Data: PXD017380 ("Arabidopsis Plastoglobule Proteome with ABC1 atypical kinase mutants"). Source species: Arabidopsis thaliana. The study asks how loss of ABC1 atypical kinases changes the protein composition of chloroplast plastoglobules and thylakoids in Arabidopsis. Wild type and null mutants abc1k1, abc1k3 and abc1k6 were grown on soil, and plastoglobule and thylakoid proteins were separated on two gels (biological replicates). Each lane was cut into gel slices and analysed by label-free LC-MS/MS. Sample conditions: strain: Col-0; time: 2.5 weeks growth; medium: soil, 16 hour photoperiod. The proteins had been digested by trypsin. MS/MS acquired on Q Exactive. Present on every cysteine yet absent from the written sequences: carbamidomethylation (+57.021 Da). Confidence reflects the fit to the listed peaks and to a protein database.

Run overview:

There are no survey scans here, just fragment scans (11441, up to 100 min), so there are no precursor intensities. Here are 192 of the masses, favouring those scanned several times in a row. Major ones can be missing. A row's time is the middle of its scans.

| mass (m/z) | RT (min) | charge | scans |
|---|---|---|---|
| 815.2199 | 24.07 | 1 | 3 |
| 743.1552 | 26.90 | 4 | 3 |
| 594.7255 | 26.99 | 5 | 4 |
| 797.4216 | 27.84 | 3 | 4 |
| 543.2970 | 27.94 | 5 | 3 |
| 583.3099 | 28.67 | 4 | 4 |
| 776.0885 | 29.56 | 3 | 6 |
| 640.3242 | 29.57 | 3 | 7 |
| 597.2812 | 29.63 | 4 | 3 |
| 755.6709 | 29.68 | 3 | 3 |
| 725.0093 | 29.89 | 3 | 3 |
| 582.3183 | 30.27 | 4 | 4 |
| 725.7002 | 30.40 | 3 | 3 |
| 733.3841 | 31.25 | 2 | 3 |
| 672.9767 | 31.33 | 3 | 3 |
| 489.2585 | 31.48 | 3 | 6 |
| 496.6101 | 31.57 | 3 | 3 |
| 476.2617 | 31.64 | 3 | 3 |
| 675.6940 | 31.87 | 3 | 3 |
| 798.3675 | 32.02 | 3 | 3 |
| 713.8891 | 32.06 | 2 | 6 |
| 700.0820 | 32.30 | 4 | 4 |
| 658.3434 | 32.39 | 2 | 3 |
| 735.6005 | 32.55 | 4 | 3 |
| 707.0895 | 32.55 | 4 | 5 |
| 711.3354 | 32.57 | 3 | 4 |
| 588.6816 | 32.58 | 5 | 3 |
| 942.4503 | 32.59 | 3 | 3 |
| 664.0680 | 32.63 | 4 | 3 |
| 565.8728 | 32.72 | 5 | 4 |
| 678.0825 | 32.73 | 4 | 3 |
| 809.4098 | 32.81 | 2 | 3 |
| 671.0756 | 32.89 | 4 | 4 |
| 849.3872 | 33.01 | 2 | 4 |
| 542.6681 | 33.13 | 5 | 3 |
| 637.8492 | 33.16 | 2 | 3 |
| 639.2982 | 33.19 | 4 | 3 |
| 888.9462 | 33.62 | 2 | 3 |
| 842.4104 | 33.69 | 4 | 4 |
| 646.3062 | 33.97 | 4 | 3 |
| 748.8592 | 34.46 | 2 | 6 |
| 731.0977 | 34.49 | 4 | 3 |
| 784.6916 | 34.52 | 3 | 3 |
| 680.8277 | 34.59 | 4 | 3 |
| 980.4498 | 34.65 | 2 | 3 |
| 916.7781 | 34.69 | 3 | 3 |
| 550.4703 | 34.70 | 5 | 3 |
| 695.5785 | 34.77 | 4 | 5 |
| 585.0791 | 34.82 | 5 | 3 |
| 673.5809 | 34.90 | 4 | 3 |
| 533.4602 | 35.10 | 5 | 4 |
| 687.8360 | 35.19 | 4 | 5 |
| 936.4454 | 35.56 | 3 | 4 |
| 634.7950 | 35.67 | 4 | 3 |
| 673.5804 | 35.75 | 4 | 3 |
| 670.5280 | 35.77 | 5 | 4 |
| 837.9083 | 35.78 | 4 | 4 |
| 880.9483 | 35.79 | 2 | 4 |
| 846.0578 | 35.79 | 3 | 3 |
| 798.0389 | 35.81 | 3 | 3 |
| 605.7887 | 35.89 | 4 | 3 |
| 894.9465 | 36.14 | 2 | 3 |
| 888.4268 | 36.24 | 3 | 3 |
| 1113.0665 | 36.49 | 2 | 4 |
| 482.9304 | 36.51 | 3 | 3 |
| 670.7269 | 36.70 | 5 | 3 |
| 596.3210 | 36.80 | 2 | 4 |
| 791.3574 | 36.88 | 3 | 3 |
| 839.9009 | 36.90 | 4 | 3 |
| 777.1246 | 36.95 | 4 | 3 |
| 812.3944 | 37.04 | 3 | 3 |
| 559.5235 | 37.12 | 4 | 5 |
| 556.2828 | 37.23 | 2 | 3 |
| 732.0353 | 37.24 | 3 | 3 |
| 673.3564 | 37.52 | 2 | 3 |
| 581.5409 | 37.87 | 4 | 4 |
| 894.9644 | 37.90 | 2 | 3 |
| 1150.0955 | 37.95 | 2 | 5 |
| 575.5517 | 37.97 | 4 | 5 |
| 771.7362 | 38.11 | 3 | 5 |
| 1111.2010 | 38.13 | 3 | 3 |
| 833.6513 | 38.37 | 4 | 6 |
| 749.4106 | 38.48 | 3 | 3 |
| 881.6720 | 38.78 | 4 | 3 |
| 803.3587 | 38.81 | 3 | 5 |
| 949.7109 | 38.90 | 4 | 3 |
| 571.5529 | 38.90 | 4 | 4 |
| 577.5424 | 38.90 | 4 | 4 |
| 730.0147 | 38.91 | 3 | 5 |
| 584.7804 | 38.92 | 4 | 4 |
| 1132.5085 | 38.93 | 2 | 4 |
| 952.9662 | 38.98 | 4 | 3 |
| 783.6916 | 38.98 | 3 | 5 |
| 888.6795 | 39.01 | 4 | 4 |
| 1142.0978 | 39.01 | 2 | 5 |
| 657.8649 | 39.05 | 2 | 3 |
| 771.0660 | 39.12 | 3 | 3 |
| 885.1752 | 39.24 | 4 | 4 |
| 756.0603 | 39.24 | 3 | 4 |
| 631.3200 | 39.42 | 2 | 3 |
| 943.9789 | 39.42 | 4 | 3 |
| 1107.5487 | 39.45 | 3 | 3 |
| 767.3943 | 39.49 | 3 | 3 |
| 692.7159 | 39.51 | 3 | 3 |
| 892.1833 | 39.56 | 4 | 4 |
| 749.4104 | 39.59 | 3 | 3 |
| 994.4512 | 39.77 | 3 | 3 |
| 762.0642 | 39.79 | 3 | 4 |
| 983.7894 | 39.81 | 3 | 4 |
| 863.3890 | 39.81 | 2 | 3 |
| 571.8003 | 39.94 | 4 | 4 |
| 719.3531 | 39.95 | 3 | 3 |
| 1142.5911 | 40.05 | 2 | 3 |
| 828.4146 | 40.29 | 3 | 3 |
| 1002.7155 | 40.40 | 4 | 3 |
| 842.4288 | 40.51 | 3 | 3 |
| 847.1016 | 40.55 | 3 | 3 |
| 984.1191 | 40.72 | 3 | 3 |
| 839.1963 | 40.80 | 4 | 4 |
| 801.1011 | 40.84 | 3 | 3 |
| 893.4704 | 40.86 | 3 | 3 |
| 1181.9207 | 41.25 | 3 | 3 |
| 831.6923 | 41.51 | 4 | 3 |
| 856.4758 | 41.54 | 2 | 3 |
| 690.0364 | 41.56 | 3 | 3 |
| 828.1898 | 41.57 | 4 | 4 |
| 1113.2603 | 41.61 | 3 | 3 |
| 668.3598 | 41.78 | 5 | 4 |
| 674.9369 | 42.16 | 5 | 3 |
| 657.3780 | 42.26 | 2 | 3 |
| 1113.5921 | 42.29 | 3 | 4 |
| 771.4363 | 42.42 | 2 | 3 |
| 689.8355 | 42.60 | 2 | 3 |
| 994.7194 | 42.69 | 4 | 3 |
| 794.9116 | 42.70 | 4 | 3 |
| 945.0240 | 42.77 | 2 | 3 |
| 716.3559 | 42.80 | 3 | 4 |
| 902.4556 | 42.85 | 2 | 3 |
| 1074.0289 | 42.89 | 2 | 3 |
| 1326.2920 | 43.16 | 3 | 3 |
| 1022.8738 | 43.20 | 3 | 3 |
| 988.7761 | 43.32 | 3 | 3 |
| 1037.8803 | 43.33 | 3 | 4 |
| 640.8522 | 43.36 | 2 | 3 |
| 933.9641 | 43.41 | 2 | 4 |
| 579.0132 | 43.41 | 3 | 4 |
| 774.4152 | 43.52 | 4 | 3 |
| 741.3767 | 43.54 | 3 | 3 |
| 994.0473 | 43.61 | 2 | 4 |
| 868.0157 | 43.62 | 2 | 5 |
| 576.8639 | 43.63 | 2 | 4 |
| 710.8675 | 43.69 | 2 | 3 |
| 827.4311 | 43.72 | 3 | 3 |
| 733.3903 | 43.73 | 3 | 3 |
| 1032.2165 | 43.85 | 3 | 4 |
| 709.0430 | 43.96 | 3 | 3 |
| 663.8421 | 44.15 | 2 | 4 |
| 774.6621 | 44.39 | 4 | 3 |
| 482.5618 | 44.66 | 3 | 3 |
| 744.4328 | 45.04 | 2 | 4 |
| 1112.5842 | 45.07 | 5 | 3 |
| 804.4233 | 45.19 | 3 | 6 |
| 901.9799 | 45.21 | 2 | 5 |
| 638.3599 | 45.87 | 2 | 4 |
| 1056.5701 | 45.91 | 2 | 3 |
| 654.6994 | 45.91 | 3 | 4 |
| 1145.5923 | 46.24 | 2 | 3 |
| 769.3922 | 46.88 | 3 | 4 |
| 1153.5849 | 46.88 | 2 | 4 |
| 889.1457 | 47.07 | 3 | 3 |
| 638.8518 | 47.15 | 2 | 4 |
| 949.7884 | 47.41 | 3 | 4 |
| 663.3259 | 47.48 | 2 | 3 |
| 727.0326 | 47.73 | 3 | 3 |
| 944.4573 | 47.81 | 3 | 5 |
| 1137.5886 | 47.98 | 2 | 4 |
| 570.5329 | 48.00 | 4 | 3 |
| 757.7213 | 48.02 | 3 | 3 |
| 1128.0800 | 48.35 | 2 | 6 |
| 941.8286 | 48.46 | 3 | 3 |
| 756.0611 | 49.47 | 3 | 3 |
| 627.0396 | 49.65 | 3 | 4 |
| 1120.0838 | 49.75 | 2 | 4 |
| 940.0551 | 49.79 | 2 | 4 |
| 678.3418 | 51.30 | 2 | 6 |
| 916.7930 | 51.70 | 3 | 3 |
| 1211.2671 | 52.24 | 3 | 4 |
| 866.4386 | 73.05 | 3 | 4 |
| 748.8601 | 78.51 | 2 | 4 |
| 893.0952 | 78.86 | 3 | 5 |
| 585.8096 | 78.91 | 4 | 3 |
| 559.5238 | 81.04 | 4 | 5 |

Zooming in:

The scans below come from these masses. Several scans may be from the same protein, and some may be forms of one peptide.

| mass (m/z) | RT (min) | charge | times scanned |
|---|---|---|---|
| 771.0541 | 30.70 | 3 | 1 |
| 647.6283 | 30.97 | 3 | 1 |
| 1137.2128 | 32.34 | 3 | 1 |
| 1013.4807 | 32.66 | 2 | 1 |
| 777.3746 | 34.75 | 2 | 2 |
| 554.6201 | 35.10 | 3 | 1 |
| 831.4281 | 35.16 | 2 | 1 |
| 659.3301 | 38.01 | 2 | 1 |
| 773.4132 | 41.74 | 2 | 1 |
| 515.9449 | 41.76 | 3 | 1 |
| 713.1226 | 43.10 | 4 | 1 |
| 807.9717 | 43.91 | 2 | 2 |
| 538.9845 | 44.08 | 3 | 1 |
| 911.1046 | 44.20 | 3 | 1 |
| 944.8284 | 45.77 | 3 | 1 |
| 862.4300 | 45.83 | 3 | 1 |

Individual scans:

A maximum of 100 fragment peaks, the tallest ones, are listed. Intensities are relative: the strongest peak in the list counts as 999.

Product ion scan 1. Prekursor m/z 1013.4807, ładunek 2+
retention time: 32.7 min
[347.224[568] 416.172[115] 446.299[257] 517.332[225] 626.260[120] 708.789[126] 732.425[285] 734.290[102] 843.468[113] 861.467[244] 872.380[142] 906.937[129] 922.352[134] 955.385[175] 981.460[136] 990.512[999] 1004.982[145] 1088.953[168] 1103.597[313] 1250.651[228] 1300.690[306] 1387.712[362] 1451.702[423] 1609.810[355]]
Suggested sequence: VDNSGTSNM[+15.9949]IEESQAVISK with an M+1 precursor
Certainty: 99%
From: Nuclear-pore anchor (NUA, A4GSN8)
Marked peaks:
347.224 y3
416.172 b4
446.299 y4
517.332 y5
732.425 y7
843.468 y8-18
861.467 y8
922.352 b9
990.512 y9
1103.597 y10
1250.651 y11
1387.712 y13-64
1451.702 y13

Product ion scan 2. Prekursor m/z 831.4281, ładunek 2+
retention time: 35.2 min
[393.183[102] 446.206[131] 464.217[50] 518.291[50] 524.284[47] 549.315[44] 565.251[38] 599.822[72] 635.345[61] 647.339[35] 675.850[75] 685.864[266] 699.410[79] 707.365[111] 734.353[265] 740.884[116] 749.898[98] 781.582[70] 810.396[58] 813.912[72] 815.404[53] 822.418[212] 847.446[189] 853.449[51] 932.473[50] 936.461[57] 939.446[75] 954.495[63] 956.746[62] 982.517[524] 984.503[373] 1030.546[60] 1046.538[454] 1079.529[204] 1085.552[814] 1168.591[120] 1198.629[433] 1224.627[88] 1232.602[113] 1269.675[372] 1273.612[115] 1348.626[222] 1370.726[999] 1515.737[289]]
Suggested sequence: YQTALTHLSEELEK
Certainty: 99%
From: Nuclear-pore anchor (NUA, A4GSN8)
Marked peaks:
393.183 b3
446.206 b4-18
464.217 b4
518.291 y4
599.822 y10^2
635.345 y11^2
685.864 y12^2
734.353 y6
740.884 y13-18^2
749.898 y13^2
815.404 b7
822.418 prec-18^2
847.446 y7
984.503 y8
1085.552 y9
1198.629 y10
1269.675 y11
1273.612 b11
1370.726 y12
1515.737 b13

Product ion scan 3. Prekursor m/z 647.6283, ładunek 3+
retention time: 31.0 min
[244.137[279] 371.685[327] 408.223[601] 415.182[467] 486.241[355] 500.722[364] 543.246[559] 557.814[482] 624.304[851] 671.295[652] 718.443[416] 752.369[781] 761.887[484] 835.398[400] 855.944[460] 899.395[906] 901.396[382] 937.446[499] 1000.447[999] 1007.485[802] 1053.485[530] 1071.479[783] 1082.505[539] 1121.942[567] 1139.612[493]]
Suggested sequence: LDDAQQAQATM[+15.9949]QSEFNK
Certainty: 99%
From: Nuclear-pore anchor (NUA, A4GSN8)
Marked peaks:
408.223 y3
415.182 b4
500.722 y8^2
543.246 b5
624.304 y5
671.295 b6
752.369 y6
835.398 y7-64
899.395 y7
1000.447 y8
1007.485 y9-64
1053.485 y9-18
1071.479 y9

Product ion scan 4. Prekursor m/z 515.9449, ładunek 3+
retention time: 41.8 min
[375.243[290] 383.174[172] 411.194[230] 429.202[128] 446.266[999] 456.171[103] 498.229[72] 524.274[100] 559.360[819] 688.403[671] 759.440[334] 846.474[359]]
Suggested sequence: EDALLSASAEIASLR
Certainty: 90%
From: Nuclear-pore anchor (NUA, A4GSN8)
Marked peaks:
411.194 b4-18
429.202 b4
524.274 b5-18
559.360 y5
688.403 y6
759.440 y7
846.474 y8

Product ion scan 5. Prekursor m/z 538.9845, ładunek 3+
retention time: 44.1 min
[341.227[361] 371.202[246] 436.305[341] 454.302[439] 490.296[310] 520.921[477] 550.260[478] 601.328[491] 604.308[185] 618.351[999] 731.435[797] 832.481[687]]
Suggested sequence: QVILLSETIQELTK
Certainty: 90%
From: Nuclear-pore anchor (NUA, A4GSN8)
Marked peaks:
341.227 b3
454.302 b4
490.296 y4
601.328 y5-17
618.351 y5
731.435 y6
832.481 y7

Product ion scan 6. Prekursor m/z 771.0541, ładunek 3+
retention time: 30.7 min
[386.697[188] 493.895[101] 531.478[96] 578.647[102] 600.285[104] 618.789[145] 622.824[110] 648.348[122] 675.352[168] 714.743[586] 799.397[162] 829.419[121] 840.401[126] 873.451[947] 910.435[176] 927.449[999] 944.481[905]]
Suggested sequence: SPEKEEVQPETLATPTQSPSR
Certainty: 90%
From: Nuclear-pore anchor (NUA, A4GSN8)
Marked peaks:
386.697 y7^2
618.789 b11-18^2
675.352 y6
799.397 b7
873.451 y8
910.435 b8-17
927.449 b8
944.481 y9

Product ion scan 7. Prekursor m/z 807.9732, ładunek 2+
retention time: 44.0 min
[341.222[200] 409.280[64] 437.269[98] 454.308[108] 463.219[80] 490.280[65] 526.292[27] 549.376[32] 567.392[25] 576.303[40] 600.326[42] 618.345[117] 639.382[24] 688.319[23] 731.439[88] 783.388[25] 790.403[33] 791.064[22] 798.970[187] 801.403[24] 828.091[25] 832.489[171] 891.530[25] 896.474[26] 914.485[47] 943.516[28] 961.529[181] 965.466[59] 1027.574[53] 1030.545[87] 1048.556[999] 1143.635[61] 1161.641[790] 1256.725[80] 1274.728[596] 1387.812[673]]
Same neutral mass as scan 5, in a different charge state and at about the same time. Shared peaks include scan 5's b3, b4, y5, y6 and y7.
Suggested sequence: QVILLSETIQELTK
Certainty: 99%
From: Nuclear-pore anchor (NUA, A4GSN8)
Marked peaks:
341.222 b3
437.269 b4-17
454.308 b4
490.280 y4
549.376 b5-18
567.392 b5
600.326 y5-18
618.345 y5
731.439 y6
798.970 prec-18^2
832.489 y7
943.516 y8-18
961.529 y8
1030.545 y9-18
1048.556 y9
1143.635 y10-18
1161.641 y10
1256.725 y11-18
1274.728 y11
1387.812 y12

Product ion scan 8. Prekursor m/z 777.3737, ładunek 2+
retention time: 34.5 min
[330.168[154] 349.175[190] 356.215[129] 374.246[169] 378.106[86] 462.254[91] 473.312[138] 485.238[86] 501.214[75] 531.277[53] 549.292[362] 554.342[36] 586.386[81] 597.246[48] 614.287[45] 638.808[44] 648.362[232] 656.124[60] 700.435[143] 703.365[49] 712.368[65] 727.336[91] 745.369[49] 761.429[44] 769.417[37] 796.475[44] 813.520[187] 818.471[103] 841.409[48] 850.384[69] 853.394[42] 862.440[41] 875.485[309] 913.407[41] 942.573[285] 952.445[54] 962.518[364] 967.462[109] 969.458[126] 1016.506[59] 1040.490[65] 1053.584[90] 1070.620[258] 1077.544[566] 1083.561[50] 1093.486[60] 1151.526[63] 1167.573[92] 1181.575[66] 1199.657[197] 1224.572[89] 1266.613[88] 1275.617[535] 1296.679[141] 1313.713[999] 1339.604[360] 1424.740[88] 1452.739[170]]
Suggested sequence: TLDM[+15.9949]DSGGIVSLSDK
Certainty: 99%
From: Nuclear-pore anchor (NUA, A4GSN8)
Marked peaks:
330.168 b3
349.175 y3
462.254 y4
531.277 y5-18
549.292 y5
648.362 y6
745.369 prec-64^2
761.429 y7
818.471 y8
875.485 y9
962.518 y10
1077.544 y11
1224.572 y12
1275.617 y13-64
1339.604 y13

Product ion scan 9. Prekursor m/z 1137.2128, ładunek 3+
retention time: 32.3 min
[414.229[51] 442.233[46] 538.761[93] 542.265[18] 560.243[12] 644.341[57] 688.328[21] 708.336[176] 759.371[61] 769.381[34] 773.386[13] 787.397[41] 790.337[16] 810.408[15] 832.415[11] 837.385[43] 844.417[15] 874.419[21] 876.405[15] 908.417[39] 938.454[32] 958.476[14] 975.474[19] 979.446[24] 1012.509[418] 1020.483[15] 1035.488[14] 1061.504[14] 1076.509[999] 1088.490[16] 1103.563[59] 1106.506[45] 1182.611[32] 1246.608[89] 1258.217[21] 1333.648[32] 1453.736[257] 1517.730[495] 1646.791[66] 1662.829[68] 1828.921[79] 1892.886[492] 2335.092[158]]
Suggested sequence: SIASNSQVSTKPTDM[+15.9949]VTEPSSGIPAAEPSTM[+15.9949]TR
Certainty: 90%
From: Nuclear-pore anchor (NUA, A4GSN8)
Marked peaks:
442.233 internal-KPTD
538.761 y10^2
542.265 b6-18
560.243 internal-PTDM[+15.9949]V
644.341 y6-64
688.328 b7
708.336 y6
759.371 y15^2
769.381 b8-18
773.386 y7-64
787.397 b8
837.385 y7
844.417 y8-64
874.419 b9
908.417 y8
938.454 b18-17^2
975.474 b10
979.446 y9
1012.509 y10-64
1076.509 y10
1103.563 b11
1182.611 b12-18
1246.608 y12
1333.648 y13
1453.736 y15-64
1517.730 y15
1646.791 y16
1662.829 b16
1892.886 b18

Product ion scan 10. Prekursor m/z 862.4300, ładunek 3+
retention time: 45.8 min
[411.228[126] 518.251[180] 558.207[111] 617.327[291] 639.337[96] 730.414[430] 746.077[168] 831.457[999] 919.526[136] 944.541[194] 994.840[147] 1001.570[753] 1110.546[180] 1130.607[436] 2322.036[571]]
Suggested sequence: YLSSNYPALESTEEGLTLVDDLR
Certainty: 90%
From: Exportin-2 (CAS, Q9ZPY7)
Marked peaks:
518.251 y4
617.327 y5
730.414 y6
831.457 y7
944.541 y8
1001.570 y9
1130.607 y10

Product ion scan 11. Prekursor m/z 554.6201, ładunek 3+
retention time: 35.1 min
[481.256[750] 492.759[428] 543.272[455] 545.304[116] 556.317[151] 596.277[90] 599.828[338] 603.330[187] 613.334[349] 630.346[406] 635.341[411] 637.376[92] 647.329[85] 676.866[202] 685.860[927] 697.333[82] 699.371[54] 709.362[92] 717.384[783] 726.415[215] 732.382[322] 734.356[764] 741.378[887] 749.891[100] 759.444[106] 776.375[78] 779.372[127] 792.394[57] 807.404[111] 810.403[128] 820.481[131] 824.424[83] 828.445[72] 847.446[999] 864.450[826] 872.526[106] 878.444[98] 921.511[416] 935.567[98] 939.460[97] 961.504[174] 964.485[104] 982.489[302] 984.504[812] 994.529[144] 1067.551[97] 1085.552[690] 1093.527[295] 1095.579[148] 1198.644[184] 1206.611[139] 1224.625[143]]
The same neutral mass as scan 2, in a different charge state and at about the same time. Shared peaks include scan 2's y7, y8, y9, y10, y10^2, y11^2, y12^2 and y13^2.
Suggested sequence: YQTALTHLSEELEK
Certainty: 99%
From: Nuclear-pore anchor (NUA, A4GSN8)
Marked peaks:
492.759 y8^2
543.272 y9^2
599.828 y10^2
635.341 y11^2
647.329 y5
676.866 y12-18^2
685.860 y12^2
734.356 y6
741.378 y13-17^2
749.891 y13^2
847.446 y7
984.504 y8
1067.551 y9-18
1085.552 y9
1198.644 y10

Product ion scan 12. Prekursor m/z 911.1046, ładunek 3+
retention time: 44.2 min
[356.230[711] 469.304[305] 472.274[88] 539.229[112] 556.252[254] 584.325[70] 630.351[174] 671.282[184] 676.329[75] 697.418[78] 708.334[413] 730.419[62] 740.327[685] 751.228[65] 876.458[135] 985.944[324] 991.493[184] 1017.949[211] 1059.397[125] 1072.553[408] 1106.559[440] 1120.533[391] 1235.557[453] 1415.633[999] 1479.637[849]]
Suggested sequence: IELLIDPGTWNPM[+15.9949]DEDM[+15.9949]VSADPIK
Certainty: 90%
From: Acetyl-coenzyme A carboxylase carboxyl transferase subunit beta, chloroplastic (accD, P56765)
Marked peaks:
469.304 b4
472.274 y4
556.252 internal-PGTWN
630.351 y6
697.418 b6
740.327 y13^2
751.228 internal-PM[+15.9949]DEDM[+15.9949]
876.458 y8
991.493 y9
1017.949 y18^2
1120.533 y10
1235.557 y11
1479.637 y13

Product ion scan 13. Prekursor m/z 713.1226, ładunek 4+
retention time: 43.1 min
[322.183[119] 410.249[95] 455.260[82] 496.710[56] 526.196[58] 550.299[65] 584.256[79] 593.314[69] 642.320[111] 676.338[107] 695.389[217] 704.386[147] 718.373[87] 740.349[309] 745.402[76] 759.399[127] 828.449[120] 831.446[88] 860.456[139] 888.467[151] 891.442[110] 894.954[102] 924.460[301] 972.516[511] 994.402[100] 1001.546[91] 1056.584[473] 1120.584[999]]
Suggested sequence: TTGLTDAVQTGTGQLNGIPVALGVM[+15.9949]DFR with an M+1 precursor
Certainty: 60%
Lower-ranked matches: something unlisted (confidence 40%)
From: Acetyl-coenzyme A carboxylase carboxyl transferase subunit beta, chloroplastic (accD, P56765), if the peptide is right
Marked peaks:
322.183 y2
584.256 y4
642.320 b7-18
740.349 y6
759.399 b8
924.460 y8
972.516 y19-18^2
1056.584 y10-64
1120.584 y10

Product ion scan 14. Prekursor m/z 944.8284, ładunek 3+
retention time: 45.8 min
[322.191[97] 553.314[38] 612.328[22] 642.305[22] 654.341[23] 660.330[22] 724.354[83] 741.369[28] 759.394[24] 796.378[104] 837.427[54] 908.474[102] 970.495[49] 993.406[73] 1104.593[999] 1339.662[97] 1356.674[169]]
Suggested sequence: TTGLTDAVQTGTGQLNGIPVALGVMDFR
Certainty: 90%
From: Acetyl-coenzyme A carboxylase carboxyl transferase subunit beta, chloroplastic (accD, P56765)
Marked peaks:
322.191 y2
642.305 b7-18
660.330 b7
724.354 y6
741.369 b8-18
759.394 b8
837.427 y7
908.474 y8
970.495 b10-18
1104.593 y10

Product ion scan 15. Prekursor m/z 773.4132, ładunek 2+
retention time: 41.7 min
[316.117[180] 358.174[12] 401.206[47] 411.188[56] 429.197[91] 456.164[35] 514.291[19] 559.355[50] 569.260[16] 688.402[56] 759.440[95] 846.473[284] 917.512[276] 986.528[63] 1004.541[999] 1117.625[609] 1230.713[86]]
Same neutral mass as scan 4, in a different charge state and at about the same time. Shared peaks include that scan's b4, y5, y6, y7 and y8.
Suggested sequence: EDALLSASAEIASLR
Certainty: 99%
From: Nuclear-pore anchor (NUA, A4GSN8)
Marked peaks:
316.117 b3
401.206 a4
411.188 b4-18
429.197 b4
559.355 y5
688.402 y6
759.440 y7
846.473 y8
917.512 y9
986.528 y10-18
1004.541 y10
1117.625 y11
1230.713 y12

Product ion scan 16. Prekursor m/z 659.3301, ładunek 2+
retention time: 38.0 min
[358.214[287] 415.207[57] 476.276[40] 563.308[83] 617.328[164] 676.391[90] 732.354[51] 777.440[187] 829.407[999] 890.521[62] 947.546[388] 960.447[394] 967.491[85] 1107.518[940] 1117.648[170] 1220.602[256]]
Suggested sequence: PLFMPDEELAR
Certainty: 99%
From: Nuclear-pore anchor (NUA, A4GSN8)
Marked peaks:
358.214 b3
415.207 y7^2
617.328 y5
732.354 y6
829.407 y7
960.447 y8
1107.518 y9
1220.602 y10
Probable second peptide in the scan: AEGLGLTLSSLEK (2+, m/z 659.37): y4 476.276, y5 563.308, y6 676.391, y7 777.440, y8 890.521, y9 947.546, y11 1117.648

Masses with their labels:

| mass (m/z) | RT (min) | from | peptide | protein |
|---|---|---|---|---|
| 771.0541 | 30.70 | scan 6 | SPEKEEVQPETLATPTQSPSR | NUA |
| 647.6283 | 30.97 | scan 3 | LDDAQQAQATM[+15.9949]QSEFNK | NUA |
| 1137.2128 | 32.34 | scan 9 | SIASNSQVSTKPTDM[+15.9949]VTEPSSGIPAAEPSTM[+15.9949]TR | NUA |
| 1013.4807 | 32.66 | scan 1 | VDNSGTSNM[+15.9949]IEESQAVISK with an M+1 precursor | NUA |
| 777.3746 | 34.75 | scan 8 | TLDM[+15.9949]DSGGIVSLSDK | NUA |
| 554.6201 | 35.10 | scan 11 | YQTALTHLSEELEK | NUA |
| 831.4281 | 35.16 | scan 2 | YQTALTHLSEELEK | NUA |
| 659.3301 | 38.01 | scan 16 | PLFMPDEELAR | NUA |
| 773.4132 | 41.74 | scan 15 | EDALLSASAEIASLR | NUA |
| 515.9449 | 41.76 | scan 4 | EDALLSASAEIASLR | NUA |
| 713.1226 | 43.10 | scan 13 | TTGLTDAVQTGTGQLNGIPVALGVM[+15.9949]DFR with an M+1 precursor (uncertain) | accD, if the peptide is right |
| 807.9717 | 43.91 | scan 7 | QVILLSETIQELTK | NUA |
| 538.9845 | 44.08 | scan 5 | QVILLSETIQELTK | NUA |
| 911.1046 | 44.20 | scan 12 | IELLIDPGTWNPM[+15.9949]DEDM[+15.9949]VSADPIK | accD |
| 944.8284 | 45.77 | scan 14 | TTGLTDAVQTGTGQLNGIPVALGVMDFR | accD |
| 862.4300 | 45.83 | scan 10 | YLSSNYPALESTEEGLTLVDDLR | CAS |

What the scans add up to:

- Scans 1, 2, 3, 4, 5, 6, 7, 8, 9, 11, 15 and 16: 9 peptides of Nuclear-pore anchor (NUA, A4GSN8). These scans cover residues 2-12, 374-392, 927-941, 1036-1050, 1091-1104, 1415-1431, 1568-1581, 1624-1656 and 1911-1931 of its 2093 residues.
- Scans 12 and 14: 2 peptides of Acetyl-coenzyme A carboxylase carboxyl transferase subunit beta, chloroplastic (accD, P56765). These scans cover residues 262-285 and 303-330 of its 488 residues. Scan 13 may belong here too.